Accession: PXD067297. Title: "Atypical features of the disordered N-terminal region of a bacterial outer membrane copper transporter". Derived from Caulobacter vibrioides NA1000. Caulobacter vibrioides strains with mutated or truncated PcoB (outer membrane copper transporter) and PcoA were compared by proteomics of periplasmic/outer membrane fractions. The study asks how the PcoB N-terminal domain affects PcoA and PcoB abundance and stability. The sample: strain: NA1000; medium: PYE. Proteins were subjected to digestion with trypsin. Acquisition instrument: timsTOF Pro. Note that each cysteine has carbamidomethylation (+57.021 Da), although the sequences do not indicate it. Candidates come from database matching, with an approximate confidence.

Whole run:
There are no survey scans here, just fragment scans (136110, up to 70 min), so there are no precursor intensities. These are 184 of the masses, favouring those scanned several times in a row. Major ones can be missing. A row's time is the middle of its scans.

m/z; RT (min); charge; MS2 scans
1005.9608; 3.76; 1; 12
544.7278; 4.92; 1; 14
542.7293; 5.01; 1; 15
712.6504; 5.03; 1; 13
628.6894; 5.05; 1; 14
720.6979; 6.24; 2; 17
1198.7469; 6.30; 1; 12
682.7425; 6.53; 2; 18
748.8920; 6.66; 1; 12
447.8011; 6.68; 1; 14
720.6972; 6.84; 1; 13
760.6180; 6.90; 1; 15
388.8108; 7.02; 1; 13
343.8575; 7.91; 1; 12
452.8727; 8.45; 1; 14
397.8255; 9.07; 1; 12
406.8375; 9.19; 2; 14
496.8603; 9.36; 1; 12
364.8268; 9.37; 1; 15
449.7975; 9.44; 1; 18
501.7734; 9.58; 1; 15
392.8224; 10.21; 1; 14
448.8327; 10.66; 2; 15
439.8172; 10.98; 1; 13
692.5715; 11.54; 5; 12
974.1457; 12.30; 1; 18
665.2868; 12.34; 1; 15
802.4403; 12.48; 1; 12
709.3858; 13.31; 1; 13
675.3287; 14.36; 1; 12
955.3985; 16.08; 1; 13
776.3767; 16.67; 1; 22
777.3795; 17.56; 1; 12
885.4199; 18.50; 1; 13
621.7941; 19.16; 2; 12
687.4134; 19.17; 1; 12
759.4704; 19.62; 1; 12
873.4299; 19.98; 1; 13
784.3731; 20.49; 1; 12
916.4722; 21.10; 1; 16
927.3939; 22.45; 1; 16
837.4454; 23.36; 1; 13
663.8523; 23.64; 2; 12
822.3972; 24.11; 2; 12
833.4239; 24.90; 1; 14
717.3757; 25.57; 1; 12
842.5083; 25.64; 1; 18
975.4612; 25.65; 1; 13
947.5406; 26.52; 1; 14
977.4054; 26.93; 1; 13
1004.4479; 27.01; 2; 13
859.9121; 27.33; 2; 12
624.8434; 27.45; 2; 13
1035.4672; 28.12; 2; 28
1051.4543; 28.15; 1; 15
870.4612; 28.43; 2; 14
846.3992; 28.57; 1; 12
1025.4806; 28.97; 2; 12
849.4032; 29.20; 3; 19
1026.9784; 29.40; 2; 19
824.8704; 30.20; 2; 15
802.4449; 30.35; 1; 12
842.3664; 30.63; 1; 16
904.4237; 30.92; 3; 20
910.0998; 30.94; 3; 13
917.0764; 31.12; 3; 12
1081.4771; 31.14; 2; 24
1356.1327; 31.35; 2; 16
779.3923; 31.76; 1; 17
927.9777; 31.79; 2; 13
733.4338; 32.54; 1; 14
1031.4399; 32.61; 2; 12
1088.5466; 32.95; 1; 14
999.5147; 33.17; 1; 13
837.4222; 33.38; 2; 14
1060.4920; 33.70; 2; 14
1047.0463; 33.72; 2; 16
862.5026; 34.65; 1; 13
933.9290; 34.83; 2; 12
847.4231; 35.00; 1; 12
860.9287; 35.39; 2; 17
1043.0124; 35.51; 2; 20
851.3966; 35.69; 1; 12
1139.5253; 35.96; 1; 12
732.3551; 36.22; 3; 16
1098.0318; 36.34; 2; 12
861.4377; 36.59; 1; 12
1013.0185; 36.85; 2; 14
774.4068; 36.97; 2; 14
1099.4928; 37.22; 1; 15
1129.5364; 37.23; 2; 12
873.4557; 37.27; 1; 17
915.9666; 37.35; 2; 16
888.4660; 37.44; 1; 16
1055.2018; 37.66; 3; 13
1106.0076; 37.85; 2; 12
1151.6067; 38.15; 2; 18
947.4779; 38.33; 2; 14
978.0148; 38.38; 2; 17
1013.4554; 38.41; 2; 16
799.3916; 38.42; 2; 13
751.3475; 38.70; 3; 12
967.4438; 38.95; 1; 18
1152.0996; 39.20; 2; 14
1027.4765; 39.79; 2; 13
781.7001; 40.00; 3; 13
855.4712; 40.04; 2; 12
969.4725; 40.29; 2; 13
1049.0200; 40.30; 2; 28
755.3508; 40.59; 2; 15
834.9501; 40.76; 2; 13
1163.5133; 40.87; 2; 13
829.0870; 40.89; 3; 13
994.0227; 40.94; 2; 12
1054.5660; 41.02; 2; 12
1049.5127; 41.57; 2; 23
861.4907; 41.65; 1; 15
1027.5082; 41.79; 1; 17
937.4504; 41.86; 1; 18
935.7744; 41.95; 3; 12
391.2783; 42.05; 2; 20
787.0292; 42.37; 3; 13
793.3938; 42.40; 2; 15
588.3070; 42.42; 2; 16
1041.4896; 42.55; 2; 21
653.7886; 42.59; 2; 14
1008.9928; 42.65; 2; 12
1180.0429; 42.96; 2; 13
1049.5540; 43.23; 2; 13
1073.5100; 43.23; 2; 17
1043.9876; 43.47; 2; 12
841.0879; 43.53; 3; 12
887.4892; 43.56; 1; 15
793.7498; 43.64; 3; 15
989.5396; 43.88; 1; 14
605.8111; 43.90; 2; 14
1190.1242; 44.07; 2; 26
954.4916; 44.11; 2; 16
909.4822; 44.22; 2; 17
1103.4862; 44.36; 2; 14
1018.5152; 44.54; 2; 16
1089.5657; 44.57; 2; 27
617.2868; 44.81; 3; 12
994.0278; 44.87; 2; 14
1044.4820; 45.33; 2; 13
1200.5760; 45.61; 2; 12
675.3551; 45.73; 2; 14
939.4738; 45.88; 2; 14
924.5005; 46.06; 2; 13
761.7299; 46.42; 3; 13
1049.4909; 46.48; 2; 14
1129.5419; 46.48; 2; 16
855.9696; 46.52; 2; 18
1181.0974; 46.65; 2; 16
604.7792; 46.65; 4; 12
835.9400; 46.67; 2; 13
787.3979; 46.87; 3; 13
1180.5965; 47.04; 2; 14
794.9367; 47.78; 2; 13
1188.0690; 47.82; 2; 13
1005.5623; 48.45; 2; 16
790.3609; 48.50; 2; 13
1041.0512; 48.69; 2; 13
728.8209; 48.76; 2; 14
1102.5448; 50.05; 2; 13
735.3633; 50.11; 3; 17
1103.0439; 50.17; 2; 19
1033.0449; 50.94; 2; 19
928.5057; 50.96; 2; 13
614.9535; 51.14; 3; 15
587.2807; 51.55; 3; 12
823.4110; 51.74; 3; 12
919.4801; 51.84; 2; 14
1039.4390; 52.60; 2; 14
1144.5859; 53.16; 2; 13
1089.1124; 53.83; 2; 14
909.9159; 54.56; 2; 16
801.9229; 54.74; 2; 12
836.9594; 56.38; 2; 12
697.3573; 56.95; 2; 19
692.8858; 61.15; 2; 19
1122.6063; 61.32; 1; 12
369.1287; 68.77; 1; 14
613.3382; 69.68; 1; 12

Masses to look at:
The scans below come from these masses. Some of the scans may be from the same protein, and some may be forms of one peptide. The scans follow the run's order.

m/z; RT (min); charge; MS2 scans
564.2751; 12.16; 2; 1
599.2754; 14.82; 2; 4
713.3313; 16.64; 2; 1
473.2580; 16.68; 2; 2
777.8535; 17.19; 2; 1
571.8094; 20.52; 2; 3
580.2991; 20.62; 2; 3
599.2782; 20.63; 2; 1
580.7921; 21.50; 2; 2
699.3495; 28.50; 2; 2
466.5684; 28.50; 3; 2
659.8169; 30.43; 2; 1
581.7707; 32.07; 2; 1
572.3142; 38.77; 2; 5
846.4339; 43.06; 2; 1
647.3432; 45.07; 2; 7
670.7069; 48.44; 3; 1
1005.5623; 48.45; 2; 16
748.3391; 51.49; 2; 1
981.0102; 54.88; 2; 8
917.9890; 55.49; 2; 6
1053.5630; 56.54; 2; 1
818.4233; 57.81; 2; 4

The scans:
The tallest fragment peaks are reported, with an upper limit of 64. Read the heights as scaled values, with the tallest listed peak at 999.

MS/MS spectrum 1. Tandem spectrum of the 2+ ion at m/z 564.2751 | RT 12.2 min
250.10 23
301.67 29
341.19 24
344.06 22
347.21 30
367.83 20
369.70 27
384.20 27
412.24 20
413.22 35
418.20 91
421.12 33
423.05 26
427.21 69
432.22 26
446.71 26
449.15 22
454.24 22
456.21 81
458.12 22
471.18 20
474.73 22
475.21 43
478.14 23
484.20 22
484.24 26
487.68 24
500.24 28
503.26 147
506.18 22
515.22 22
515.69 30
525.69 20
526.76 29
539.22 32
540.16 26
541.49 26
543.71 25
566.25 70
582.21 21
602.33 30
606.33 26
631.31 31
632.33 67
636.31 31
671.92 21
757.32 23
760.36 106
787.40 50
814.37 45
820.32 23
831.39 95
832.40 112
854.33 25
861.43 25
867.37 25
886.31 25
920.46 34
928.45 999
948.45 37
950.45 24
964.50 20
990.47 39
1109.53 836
Sequences that fit:
  QAPAERPQSSG: near certain
Peak assignments: 250.10 -> y3, 475.21 -> y5, 631.31 -> y6, 760.36 -> y7, 831.39 -> y8, 928.45 -> y9, 500.24 -> y10++, 526.76 -> b10++, 814.37 -> y8-NH3, 456.21 -> y9-NH3++, 636.31 -> b6-NH3, 948.45 -> b9-NH3, 474.73 -> b9-NH3++

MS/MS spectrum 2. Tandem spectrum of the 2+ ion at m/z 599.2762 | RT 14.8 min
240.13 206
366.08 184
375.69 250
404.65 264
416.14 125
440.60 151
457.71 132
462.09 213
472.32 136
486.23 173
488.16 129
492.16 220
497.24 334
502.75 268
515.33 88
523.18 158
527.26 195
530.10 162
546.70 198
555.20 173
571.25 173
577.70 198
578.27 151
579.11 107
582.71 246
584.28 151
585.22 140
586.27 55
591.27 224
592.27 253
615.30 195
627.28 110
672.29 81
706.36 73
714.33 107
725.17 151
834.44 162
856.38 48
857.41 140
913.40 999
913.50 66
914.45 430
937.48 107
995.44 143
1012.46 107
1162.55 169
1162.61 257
Sequences that fit:
  GQVGGSEGTSYR: very likely
Peak assignments: 856.38 -> y8, 913.40 -> y9, 1012.46 -> y10, 486.23 -> b6, 672.29 -> b8, 995.44 -> y10-NH3

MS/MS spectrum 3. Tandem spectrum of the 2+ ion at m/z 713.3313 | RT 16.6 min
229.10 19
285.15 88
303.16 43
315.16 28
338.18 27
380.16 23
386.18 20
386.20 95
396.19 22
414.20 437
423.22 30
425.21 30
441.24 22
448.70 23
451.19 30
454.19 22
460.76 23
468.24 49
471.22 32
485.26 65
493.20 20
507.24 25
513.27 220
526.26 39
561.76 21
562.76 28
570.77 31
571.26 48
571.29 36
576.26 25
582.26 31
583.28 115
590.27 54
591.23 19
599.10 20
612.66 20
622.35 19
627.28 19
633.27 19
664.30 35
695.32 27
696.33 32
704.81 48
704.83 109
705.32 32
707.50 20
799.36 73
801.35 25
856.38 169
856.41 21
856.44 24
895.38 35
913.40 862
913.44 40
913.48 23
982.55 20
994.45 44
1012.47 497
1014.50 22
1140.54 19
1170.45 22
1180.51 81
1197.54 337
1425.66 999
Relative to scan 2, this peptide measures about 228.11 Da heavier. The peaks in common include scan 2's y8, y9 and y10.
Sequences that fit:
  VEGQVGGSEGTSYR: near certain
Peak assignments: 338.18 -> y2, 425.21 -> y3, 526.26 -> y4, 583.28 -> y5, 799.36 -> y7, 856.38 -> y8, 913.40 -> y9, 1012.47 -> y10, 1140.54 -> y11, 570.77 -> y11++, 1197.54 -> y12, 414.20 -> b4, 513.27 -> b5, 895.38 -> y9-H2O, 994.45 -> y10-H2O, 561.76 -> y11-H2O++, 1180.51 -> y12-NH3, 590.27 -> y12-H2O++, 396.19 -> b4-H2O, 696.33 -> b8-H2O, 704.81 -> p-NH3++, 1425.66 -> p, 285.15 -> int GQV

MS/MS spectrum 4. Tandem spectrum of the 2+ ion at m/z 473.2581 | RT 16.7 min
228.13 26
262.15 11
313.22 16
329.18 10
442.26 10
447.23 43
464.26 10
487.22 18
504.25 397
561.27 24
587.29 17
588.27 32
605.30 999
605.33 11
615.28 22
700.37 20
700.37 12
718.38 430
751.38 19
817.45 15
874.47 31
Sequences that fit:
  AGVITGANSR: near certain
Peak assignments: 262.15 -> y2, 447.23 -> y4, 504.25 -> y5, 605.30 -> y6, 718.38 -> y7, 817.45 -> y8, 874.47 -> y9, 228.13 -> b3, 442.26 -> b5, 487.22 -> y5-NH3, 587.29 -> y6-H2O, 588.27 -> y6-NH3, 700.37 -> y7-H2O, 464.26 -> p-H2O++

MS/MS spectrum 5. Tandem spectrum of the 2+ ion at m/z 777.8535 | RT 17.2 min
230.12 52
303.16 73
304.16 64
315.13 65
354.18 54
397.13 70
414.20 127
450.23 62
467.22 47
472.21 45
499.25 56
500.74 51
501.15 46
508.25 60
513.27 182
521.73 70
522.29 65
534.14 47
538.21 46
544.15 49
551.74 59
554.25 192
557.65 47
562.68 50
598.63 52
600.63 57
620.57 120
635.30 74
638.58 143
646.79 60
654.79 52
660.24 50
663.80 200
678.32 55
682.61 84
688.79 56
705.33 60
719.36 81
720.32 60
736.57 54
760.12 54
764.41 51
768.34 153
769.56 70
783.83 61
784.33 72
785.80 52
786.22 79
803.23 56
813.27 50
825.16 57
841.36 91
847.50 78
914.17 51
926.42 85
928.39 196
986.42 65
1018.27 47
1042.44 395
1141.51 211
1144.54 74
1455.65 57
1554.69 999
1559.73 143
Relative to scan 3, the neutral mass is about 129.04 Da heavier. The peaks in common include scan 3's b4 and b5. Moved by the same mass: that scan's y2 to 467.22 (y3 here), y3 to 554.25 (y4 here), y7 to 928.39 (y8 here), y9 to 1042.44 (y10 here), y10 to 1141.51 (y11 here).
Sequences that fit:
  VEGQVGGSEGTSYRE: near certain
Peak assignments: 304.16 -> y2, 467.22 -> y3, 554.25 -> y4, 841.36 -> y7, 928.39 -> y8, 1042.44 -> y10, 521.73 -> y10++, 1141.51 -> y11, 635.30 -> y12++, 663.80 -> y13++, 1455.65 -> y14, 414.20 -> b4, 513.27 -> b5, 654.79 -> y13-H2O++, 1554.69 -> p, 315.13 -> int EGQ

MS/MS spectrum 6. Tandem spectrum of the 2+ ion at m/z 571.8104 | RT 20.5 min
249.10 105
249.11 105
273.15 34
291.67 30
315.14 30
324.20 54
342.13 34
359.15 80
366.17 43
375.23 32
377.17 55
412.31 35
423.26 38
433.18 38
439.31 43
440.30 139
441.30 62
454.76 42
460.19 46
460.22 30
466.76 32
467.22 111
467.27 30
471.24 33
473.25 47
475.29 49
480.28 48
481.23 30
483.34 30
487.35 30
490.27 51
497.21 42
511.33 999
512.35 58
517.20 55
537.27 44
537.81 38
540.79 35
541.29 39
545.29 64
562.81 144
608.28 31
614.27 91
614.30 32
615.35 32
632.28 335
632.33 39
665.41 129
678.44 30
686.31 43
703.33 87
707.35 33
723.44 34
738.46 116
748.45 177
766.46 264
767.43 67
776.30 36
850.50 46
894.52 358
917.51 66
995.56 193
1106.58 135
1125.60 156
Sequences that fit:
  RAVLAPGTQTE: near certain
Peak assignments: 249.10 -> y2, 377.17 -> y3, 632.28 -> y6, 703.33 -> y7, 440.30 -> b4, 511.33 -> b5, 665.41 -> b7, 766.46 -> b8, 894.52 -> b9, 995.56 -> b10, 359.15 -> y3-H2O, 614.27 -> y6-H2O, 686.31 -> y7-NH3, 324.20 -> b7-H2O++, 748.45 -> b8-H2O, 483.34 -> a5, 738.46 -> a8, 562.81 -> p-H2O++

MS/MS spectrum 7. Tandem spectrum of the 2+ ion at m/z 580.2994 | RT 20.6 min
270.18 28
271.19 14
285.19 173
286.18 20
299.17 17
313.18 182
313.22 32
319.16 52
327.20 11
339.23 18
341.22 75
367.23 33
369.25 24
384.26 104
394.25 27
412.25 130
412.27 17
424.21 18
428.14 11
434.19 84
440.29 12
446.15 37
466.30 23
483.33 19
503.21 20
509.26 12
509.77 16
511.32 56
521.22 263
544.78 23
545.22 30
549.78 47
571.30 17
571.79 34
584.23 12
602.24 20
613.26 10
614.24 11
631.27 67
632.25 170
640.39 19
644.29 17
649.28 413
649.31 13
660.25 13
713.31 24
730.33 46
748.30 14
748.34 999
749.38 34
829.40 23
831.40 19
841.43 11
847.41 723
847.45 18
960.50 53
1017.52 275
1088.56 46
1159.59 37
Sequences that fit:
  AAGLVVQSDDGK: near certain
Peak assignments: 319.16 -> y3, 434.19 -> y4, 521.22 -> y5, 649.28 -> y6, 748.34 -> y7, 847.41 -> y8, 424.21 -> y8++, 960.50 -> y9, 1017.52 -> y10, 509.26 -> y10++, 1088.56 -> y11, 544.78 -> y11++, 313.18 -> b4, 412.25 -> b5, 511.32 -> b6, 841.43 -> b9, 503.21 -> y5-H2O, 631.27 -> y6-H2O, 632.25 -> y6-NH3, 730.33 -> y7-H2O, 829.40 -> y8-H2O, 394.25 -> b5-H2O, 384.26 -> a5, 483.33 -> a6, 571.30 -> p-H2O++, 571.79 -> p-NH3++, 1159.59 -> p, 341.22 -> int AGLV, 369.25 -> int GLVV, 446.15 -> int QSDD

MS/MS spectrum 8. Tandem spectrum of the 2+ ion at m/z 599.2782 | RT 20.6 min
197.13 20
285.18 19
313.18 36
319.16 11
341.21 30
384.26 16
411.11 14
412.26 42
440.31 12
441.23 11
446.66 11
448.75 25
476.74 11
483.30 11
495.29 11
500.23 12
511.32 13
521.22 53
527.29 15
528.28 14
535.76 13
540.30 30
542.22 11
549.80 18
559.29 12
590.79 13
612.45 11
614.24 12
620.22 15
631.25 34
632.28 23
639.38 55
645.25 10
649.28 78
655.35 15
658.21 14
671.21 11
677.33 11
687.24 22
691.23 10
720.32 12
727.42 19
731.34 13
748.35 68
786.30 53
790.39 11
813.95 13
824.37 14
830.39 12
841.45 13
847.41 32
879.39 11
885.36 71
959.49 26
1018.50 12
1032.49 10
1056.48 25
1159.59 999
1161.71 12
Sequences that fit:
  AAGLVVQSDDGK and a potassium ion in place of a proton (+37.956 Da), position not fixed by the fragments: toss-up
Peak assignments: 319.16 -> y3, 687.24 -> y6, 786.30 -> y7, 885.36 -> y8, 313.18 -> b4, 412.26 -> b5, 511.32 -> b6, 639.38 -> b7, 879.39 -> b9, 384.26 -> a5

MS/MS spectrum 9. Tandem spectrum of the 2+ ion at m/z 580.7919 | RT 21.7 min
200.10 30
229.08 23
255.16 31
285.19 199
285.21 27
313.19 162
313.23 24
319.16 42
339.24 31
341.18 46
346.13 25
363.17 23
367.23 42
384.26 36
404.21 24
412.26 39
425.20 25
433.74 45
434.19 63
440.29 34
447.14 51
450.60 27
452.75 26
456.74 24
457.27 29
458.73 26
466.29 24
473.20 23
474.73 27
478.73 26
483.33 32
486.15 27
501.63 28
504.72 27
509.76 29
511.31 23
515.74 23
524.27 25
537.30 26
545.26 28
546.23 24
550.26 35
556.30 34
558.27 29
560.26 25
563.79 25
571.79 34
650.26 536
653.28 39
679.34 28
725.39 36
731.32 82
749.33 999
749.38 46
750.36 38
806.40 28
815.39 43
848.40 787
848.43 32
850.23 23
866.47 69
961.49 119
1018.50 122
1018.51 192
Against scan 7, this peptide measures about 0.99 Da heavier. Shared peaks include scan 7's b4, b5, b6, y3 and y4. Shifted by that mass: scan 7's y6 to 650.26, y7 to 749.33, y8 to 848.40, y9 to 961.49, y10 to 1018.51.
Sequences that fit:
  AAGLVVQ[Deamidated]SDDGK: near certain
Peak assignments: 319.16 -> y3, 434.19 -> y4, 650.26 -> y6, 749.33 -> y7, 848.40 -> y8, 961.49 -> y9, 1018.51 -> y10, 509.76 -> y10++, 545.26 -> y11++, 200.10 -> b3, 313.19 -> b4, 412.26 -> b5, 511.31 -> b6, 731.32 -> y7-H2O, 285.19 -> a4, 384.26 -> a5, 483.33 -> a6, 571.79 -> p-H2O++

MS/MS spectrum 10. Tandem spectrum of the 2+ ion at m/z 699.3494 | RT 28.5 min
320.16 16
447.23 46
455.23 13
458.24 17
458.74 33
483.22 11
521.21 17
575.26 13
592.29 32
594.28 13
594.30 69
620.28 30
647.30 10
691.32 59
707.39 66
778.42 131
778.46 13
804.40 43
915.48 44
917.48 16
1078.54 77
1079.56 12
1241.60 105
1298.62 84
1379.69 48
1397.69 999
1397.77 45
Sequences that fit:
  VGYYHALFTGNR: near certain
Peak assignments: 447.23 -> y4, 594.30 -> y5, 707.39 -> y6, 778.42 -> y7, 915.48 -> y8, 458.24 -> y8++, 1078.54 -> y9, 1241.60 -> y10, 1298.62 -> y11, 320.16 -> b3, 483.22 -> b4, 620.28 -> b5, 691.32 -> b6, 804.40 -> b7, 592.29 -> a5, 1397.69 -> p, 521.21 -> int GYYH

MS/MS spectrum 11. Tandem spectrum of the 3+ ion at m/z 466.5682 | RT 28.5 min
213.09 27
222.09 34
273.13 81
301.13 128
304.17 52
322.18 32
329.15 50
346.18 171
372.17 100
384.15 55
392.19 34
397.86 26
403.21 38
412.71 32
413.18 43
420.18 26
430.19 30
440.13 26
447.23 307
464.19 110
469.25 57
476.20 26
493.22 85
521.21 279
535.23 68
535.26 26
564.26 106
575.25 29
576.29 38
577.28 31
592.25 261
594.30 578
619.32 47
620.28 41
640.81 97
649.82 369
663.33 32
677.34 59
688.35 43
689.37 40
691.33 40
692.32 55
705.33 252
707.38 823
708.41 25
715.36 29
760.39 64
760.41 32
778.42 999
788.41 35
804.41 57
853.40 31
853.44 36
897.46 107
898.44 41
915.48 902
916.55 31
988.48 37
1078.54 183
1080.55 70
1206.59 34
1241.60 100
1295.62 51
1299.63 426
Same neutral mass as scan 10, in a different charge state and at about the same time. Recurring here: that scan's b7, y4, y5, y6, y7, y8, y9 and y10.
Sequences that fit:
  VGYYHALFTGNR: near certain
Peak assignments: 346.18 -> y3, 447.23 -> y4, 594.30 -> y5, 707.38 -> y6, 778.42 -> y7, 915.48 -> y8, 1078.54 -> y9, 1241.60 -> y10, 649.82 -> y11++, 620.28 -> b5, 804.41 -> b7, 576.29 -> y5-H2O, 689.37 -> y6-H2O, 760.41 -> y7-H2O, 897.46 -> y8-H2O, 640.81 -> y11-H2O++, 273.13 -> int YH-CO, 301.13 -> int YH, 322.18 -> int HAL, 372.17 -> int YHA, 384.15 -> int GYY, 464.19 -> int YYH, 469.25 -> int HALF, 521.21 -> int GYYH, 535.23 -> int YYHA

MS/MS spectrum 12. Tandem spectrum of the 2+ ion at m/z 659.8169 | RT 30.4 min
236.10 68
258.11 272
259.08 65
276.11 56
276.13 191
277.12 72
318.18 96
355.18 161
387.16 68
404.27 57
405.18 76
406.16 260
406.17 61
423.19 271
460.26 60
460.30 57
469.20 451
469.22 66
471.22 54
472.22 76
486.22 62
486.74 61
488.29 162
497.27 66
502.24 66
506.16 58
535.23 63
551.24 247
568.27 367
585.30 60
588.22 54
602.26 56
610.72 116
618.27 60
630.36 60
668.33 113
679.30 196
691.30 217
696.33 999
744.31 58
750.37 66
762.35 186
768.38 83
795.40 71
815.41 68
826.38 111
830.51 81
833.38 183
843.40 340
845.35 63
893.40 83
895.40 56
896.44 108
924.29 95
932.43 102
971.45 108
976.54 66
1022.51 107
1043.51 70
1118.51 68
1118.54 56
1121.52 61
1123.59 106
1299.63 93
Sequences that fit:
  SIPQAGDVQFQE: near certain
Peak assignments: 276.11 -> y2, 423.19 -> y3, 551.24 -> y4, 893.40 -> y8, 1118.51 -> y10, 497.27 -> b5, 768.38 -> b8, 896.44 -> b9, 1043.51 -> b10, 258.11 -> y2-H2O, 405.18 -> y3-H2O, 406.16 -> y3-NH3, 750.37 -> b8-H2O, 469.20 -> int PQAGD, 568.27 -> int PQAGDV

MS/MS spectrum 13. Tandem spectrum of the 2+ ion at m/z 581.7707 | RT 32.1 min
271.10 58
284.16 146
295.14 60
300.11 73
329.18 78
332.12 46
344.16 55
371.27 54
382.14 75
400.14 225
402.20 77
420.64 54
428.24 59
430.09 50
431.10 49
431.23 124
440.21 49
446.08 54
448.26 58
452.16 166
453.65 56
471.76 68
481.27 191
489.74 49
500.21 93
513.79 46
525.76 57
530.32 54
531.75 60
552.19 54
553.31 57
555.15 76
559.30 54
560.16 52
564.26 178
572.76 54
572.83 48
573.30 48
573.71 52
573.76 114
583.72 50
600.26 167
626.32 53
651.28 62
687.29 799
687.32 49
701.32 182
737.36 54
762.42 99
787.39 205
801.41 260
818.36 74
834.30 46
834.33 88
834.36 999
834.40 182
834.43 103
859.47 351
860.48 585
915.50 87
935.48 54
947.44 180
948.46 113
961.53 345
Sequences that fit:
  TNLFSTVEHD: near certain
Peak assignments: 271.10 -> y2, 400.14 -> y3, 600.26 -> y5, 687.29 -> y6, 344.16 -> y6++, 834.36 -> y7, 947.44 -> y8, 329.18 -> b3, 382.14 -> y3-H2O, 572.76 -> p-H2O++

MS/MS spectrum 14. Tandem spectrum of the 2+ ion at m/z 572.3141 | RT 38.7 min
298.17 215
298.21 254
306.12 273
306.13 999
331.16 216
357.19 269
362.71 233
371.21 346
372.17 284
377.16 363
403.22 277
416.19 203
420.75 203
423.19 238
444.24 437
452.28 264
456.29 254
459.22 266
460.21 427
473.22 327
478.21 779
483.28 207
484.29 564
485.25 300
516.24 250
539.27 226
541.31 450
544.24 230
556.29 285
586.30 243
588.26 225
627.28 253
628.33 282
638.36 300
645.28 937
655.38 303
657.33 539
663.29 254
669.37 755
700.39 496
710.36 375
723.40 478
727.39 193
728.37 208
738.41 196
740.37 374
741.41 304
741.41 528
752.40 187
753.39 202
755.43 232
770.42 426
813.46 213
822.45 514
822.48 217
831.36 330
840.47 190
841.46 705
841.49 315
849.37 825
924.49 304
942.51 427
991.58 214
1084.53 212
Sequences that fit:
  TTGALPVTVVGE: likely
Peak assignments: 403.22 -> y4, 700.39 -> y7, 813.46 -> y8, 331.16 -> b4, 444.24 -> b5, 741.41 -> b8, 840.47 -> b9, 723.40 -> b8-H2O, 822.48 -> b9-H2O

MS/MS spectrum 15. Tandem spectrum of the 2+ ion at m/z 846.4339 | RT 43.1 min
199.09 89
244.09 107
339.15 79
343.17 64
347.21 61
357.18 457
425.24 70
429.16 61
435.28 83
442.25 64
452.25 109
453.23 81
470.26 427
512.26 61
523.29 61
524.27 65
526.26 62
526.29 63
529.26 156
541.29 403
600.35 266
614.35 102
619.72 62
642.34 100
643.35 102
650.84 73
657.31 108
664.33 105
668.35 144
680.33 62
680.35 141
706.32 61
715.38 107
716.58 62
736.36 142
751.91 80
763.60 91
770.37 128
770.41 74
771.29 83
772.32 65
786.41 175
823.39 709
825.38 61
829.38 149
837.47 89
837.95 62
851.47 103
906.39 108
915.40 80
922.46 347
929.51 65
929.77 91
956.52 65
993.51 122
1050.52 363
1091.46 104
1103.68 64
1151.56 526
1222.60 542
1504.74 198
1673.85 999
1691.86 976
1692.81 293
Sequences that fit:
  QDIIATGAVSGDELFR: near certain
Peak assignments: 435.28 -> y3, 736.36 -> y6, 823.39 -> y7, 922.46 -> y8, 993.51 -> y9, 1050.52 -> y10, 1151.56 -> y11, 1222.60 -> y12, 668.35 -> y13++, 244.09 -> b2, 357.18 -> b3, 470.26 -> b4, 541.29 -> b5, 642.34 -> b6, 770.41 -> b8, 956.52 -> b10, 452.25 -> b4-H2O, 453.23 -> b4-NH3, 523.29 -> b5-H2O, 524.27 -> b5-NH3, 851.47 -> b9-H2O, 614.35 -> a6, 1691.86 -> p

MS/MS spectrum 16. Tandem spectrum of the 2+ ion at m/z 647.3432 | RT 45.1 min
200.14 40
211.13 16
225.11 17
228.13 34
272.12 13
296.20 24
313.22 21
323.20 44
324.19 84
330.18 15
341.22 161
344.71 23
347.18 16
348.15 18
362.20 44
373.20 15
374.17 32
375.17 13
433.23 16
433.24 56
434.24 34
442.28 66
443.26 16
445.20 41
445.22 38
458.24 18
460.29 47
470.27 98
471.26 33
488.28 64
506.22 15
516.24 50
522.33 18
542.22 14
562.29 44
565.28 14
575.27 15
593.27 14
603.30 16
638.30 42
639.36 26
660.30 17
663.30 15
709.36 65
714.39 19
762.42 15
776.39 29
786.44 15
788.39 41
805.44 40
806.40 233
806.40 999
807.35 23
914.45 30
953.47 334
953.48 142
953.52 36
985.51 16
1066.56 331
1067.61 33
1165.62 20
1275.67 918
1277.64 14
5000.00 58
Sequences that fit:
  QVLFPFEAASGK: near certain
Peak assignments: 362.20 -> y4, 433.24 -> y5, 562.29 -> y6, 709.36 -> y7, 806.40 -> y8, 953.47 -> y9, 1066.56 -> y10, 1165.62 -> y11, 228.13 -> b2, 341.22 -> b3, 488.28 -> b4, 788.39 -> y8-H2O, 323.20 -> b3-H2O, 324.19 -> b3-NH3, 470.27 -> b4-H2O, 471.26 -> b4-NH3, 714.39 -> b6-H2O, 985.51 -> b9-H2O, 200.14 -> a2, 313.22 -> a3, 272.12 -> int EAA, 348.15 -> int FEA, 516.24 -> int PFEAA

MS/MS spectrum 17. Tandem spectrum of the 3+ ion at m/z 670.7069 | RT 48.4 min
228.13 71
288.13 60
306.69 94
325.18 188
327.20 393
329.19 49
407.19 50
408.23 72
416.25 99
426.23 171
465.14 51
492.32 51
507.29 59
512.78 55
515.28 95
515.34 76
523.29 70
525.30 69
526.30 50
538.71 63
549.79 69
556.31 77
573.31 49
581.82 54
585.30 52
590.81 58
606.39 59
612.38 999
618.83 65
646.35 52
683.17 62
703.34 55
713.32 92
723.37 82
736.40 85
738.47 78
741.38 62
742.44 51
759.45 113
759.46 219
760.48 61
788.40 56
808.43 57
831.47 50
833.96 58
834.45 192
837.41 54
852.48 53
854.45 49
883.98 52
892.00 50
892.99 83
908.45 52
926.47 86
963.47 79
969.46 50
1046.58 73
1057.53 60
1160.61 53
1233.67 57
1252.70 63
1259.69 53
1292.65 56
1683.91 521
Sequences that fit:
  NLVPVQTVNTNAFPVAGIR: very likely
Peak assignments: 416.25 -> y4, 515.34 -> y5, 612.38 -> y6, 306.69 -> y6++, 759.45 -> y7, 523.29 -> y10++, 1683.91 -> y16, 892.00 -> y17++, 228.13 -> b2, 327.20 -> b3, 834.45 -> b8-NH3, 1233.67 -> b12-H2O, 325.18 -> int PVQ, 426.23 -> int PVQT, 525.30 -> int PVQTV

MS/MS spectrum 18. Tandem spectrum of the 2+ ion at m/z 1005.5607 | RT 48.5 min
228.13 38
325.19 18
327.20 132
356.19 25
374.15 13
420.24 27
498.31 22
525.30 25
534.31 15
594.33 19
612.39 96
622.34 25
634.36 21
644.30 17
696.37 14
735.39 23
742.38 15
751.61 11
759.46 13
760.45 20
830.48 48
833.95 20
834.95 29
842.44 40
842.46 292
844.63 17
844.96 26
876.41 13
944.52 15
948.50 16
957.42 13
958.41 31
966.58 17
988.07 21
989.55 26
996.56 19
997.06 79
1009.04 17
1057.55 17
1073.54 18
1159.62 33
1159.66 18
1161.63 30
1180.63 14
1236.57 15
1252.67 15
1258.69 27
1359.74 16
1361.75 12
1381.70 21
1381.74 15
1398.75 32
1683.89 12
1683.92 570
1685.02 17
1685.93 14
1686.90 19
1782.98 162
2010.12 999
Same neutral mass as scan 17, in a different charge state and at about the same time. The peaks in common include that scan's b2, b3, y6, y7 and y16.
Sequences that fit:
  NLVPVQTVNTNAFPVAGIR: near certain
Peak assignments: 612.39 -> y6, 759.46 -> y7, 830.48 -> y8, 944.52 -> y9, 1159.62 -> y11, 1258.69 -> y12, 1359.74 -> y13, 1683.92 -> y16, 842.46 -> y16++, 1782.98 -> y17, 228.13 -> b2, 327.20 -> b3, 1180.63 -> b11, 1398.75 -> b13, 498.31 -> y5-NH3, 735.39 -> y14-H2O++, 833.95 -> y16-NH3++, 634.36 -> b6-NH3, 948.50 -> b9-NH3, 1381.70 -> b13-NH3, 996.56 -> p-H2O++, 997.06 -> p-NH3++, 2010.12 -> p, 325.19 -> int PVQ, 525.30 -> int PVQTV

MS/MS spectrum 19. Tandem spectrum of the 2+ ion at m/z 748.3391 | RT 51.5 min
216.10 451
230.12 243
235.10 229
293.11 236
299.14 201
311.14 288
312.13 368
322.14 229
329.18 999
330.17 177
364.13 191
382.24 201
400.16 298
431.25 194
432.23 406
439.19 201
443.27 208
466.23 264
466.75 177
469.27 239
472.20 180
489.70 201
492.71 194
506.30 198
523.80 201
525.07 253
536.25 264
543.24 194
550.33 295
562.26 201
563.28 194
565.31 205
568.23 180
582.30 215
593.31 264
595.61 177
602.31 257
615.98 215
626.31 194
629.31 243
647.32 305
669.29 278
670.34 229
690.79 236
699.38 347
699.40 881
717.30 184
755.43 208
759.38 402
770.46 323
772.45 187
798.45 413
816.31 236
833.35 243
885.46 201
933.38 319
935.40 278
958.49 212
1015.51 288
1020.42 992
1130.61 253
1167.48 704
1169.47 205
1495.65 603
Relative to scan 13, the neutral mass is about 333.14 Da heavier. Recurring here: that scan's b3. Moved by the same mass: that scan's y5 to 933.38 (y8 here), y6 to 1020.42 (y9 here), y7 to 1167.48 (y10 here).
Sequences that fit:
  TNLFSTVEHDFGE: toss-up
Peak assignments: 933.38 -> y8, 1020.42 -> y9, 1167.48 -> y10, 216.10 -> b2, 329.18 -> b3, 563.28 -> b5

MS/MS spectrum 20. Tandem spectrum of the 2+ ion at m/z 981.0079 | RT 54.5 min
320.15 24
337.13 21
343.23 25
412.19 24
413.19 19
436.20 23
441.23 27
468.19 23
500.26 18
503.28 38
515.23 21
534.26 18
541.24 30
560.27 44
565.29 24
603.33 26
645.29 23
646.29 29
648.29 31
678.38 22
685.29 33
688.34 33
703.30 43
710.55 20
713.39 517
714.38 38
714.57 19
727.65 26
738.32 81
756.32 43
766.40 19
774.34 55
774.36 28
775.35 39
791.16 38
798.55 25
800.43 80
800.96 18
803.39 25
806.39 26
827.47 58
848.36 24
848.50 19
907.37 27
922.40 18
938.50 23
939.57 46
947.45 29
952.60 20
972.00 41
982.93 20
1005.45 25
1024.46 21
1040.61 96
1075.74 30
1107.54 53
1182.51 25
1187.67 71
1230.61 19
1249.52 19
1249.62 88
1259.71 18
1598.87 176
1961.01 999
Sequences that fit:
  STSSPWGAFTLIPATTAPR: very likely
Peak assignments: 713.39 -> y7, 939.57 -> y9, 1040.61 -> y10, 1187.67 -> y11, 1598.87 -> y15, 646.29 -> b6, 703.30 -> b7, 774.34 -> b8, 685.29 -> b7-H2O, 756.32 -> b8-H2O, 1230.61 -> b12-H2O, 972.00 -> p-H2O++, 1961.01 -> p, 412.19 -> int PWGA

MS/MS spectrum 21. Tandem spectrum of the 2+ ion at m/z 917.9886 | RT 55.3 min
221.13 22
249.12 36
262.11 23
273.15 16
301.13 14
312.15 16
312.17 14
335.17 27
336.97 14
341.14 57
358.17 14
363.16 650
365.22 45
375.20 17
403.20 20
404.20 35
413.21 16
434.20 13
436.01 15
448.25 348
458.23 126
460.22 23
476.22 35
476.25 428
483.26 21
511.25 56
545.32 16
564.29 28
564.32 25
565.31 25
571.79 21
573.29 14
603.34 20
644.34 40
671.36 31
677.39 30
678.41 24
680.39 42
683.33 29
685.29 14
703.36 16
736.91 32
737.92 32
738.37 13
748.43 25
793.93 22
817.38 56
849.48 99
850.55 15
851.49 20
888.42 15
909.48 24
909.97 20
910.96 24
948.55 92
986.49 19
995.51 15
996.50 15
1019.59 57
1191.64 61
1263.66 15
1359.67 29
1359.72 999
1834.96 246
Sequences that fit:
  TFNIPAGDAVTALQAFAK: near certain
Peak assignments: 365.22 -> y3, 564.32 -> y5, 677.39 -> y6, 748.43 -> y7, 849.48 -> y8, 948.55 -> y9, 1019.59 -> y10, 1191.64 -> y12, 1359.72 -> y14, 736.91 -> y15++, 793.93 -> y16++, 249.12 -> b2, 363.16 -> b3, 476.25 -> b4, 573.29 -> b5, 644.34 -> b6, 986.49 -> b10, 671.36 -> y14-H2O++, 221.13 -> a2, 335.17 -> a3, 448.25 -> a4, 909.48 -> p-NH3++, 1834.96 -> p, 341.14 -> int PAGD, 375.20 -> int FNI, 511.25 -> int PAGDAV

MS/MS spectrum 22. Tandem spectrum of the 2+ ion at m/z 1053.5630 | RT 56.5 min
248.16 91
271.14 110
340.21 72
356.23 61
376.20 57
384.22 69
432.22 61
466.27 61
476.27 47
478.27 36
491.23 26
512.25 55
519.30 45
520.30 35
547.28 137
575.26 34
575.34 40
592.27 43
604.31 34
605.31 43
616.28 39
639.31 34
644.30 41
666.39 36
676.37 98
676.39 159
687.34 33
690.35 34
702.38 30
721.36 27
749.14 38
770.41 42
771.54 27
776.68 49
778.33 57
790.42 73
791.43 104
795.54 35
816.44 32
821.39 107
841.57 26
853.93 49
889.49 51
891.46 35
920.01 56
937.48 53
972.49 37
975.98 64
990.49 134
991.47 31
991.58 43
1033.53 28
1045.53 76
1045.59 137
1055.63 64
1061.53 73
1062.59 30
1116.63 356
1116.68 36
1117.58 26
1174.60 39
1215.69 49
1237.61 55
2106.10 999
Sequences that fit:
  GAAAIYGTDAVAGVVNTVLDTK: near certain
Peak assignments: 248.16 -> y2, 476.27 -> y4, 575.34 -> y5, 676.39 -> y6, 790.42 -> y7, 889.49 -> y8, 1045.59 -> y10, 1116.63 -> y11, 1215.69 -> y12, 271.14 -> b4, 384.22 -> b5, 547.28 -> b6, 604.31 -> b7, 990.49 -> b11, 1061.53 -> b12, 687.34 -> b8-H2O, 972.49 -> b11-H2O, 356.23 -> a5, 1033.53 -> a12, 2106.10 -> p

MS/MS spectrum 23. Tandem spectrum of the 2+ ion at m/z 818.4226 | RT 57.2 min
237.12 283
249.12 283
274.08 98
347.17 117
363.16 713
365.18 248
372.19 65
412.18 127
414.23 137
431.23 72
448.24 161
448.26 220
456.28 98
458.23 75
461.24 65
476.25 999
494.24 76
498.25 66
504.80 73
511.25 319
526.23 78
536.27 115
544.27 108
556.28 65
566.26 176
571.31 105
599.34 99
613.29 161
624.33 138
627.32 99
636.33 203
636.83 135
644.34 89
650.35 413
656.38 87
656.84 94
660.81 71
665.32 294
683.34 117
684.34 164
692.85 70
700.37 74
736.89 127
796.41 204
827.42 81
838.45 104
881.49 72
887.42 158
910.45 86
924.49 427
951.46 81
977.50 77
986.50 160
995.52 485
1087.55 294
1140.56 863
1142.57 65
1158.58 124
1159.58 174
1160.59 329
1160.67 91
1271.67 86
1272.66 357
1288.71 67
Compared with scan 21, the neutral mass is about 199.13 Da lighter. The peaks in common include scan 21's b2, b3, b4, b6 and b10. Shifted by that mass: that scan's y5 to 365.18 (y3 here), y8 to 650.35 (y6 here), y14 to 1160.59 (y12 here).
Sequences that fit:
  TFNIPAGDAVTALQAF: near certain
Peak assignments: 237.12 -> y2, 365.18 -> y3, 650.35 -> y6, 1160.59 -> y12, 249.12 -> b2, 363.16 -> b3, 476.25 -> b4, 644.34 -> b6, 887.42 -> b9, 986.50 -> b10, 1087.55 -> b11, 1158.58 -> b12, 1271.67 -> b13, 347.17 -> y3-H2O, 461.24 -> y4-NH3, 1142.57 -> y12-H2O, 458.23 -> b4-H2O, 556.28 -> b5-NH3, 627.32 -> b6-NH3, 683.34 -> b7-H2O, 684.34 -> b7-NH3, 1140.56 -> b12-H2O, 448.26 -> a4, 412.18 -> int PAGDA, 511.25 -> int PAGDAV, 1159.58 -> b12 isotope

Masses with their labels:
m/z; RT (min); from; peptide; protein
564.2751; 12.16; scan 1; QAPAERPQSSG; TonB-dependent outer membrane receptor (A0A0H3C8G9)
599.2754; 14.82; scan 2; GQVGGSEGTSYR; TonB-dependent outer membrane receptor (A0A0H3C8G9)
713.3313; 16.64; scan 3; VEGQVGGSEGTSYR; TonB-dependent outer membrane receptor (A0A0H3C8G9)
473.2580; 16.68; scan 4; AGVITGANSR; TonB-dependent outer membrane receptor (A0A0H3C8G9)
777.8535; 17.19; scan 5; VEGQVGGSEGTSYRE; TonB-dependent outer membrane receptor (A0A0H3C8G9)
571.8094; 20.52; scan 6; RAVLAPGTQTE; TonB-dependent outer membrane receptor (A0A0H3C8G9)
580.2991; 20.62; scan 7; AAGLVVQSDDGK; TonB-dependent outer membrane receptor (A0A0H3C8G9)
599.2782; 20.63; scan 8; AAGLVVQSDDGK with a potassium ion in place of a proton (+37.956 Da); the site is not settled (only a guess); TonB-dependent outer membrane receptor (A0A0H3C8G9), if the peptide is right
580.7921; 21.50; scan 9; AAGLVVQ[Deamidated]SDDGK; TonB-dependent outer membrane receptor (A0A0H3C8G9)
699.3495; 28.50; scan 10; VGYYHALFTGNR; TonB-dependent outer membrane receptor (A0A0H3C8G9)
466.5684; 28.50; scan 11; VGYYHALFTGNR; TonB-dependent outer membrane receptor (A0A0H3C8G9)
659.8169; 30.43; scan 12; SIPQAGDVQFQE; TonB-dependent outer membrane receptor (A0A0H3C8G9)
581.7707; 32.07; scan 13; TNLFSTVEHD; TonB-dependent outer membrane receptor (A0A0H3C8G9)
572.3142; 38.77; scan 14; TTGALPVTVVGE (uncertain); TonB-dependent outer membrane receptor (A0A0H3C8G9), if the peptide is right
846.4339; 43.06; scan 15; QDIIATGAVSGDELFR; TonB-dependent outer membrane receptor (A0A0H3C8G9)
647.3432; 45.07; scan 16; QVLFPFEAASGK; TonB-dependent outer membrane receptor (A0A0H3C8G9)
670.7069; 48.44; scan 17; NLVPVQTVNTNAFPVAGIR; TonB-dependent outer membrane receptor (A0A0H3C8G9)
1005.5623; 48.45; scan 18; NLVPVQTVNTNAFPVAGIR; TonB-dependent outer membrane receptor (A0A0H3C8G9)
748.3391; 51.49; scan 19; TNLFSTVEHDFGE (uncertain); TonB-dependent outer membrane receptor (A0A0H3C8G9), if the peptide is right
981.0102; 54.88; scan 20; STSSPWGAFTLIPATTAPR; TonB-dependent outer membrane receptor (A0A0H3C8G9)
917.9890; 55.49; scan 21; TFNIPAGDAVTALQAFAK; TonB-dependent outer membrane receptor (A0A0H3C8G9)
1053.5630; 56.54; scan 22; GAAAIYGTDAVAGVVNTVLDTK; TonB-dependent outer membrane receptor (A0A0H3C8G9)
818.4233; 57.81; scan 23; TFNIPAGDAVTALQAF; TonB-dependent outer membrane receptor (A0A0H3C8G9)

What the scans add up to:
- Scans 1, 2, 3, 4, 5, 6, 7, 9, 10, 11, 12, 13, 15, 16, 17, 18, 20, 21, 22 and 23: 17 peptides of TonB-dependent outer membrane receptor (CCNA_01034, A0A0H3C8G9). These scans cover residues 35-52, 57-68, 89-100, 106-116, 156-183, 218-247, 255-276, 282-296, 357-375, 412-421, 440-449 and 459-470 of its 1094 residues. Scans 8, 14 and 19 may belong here too.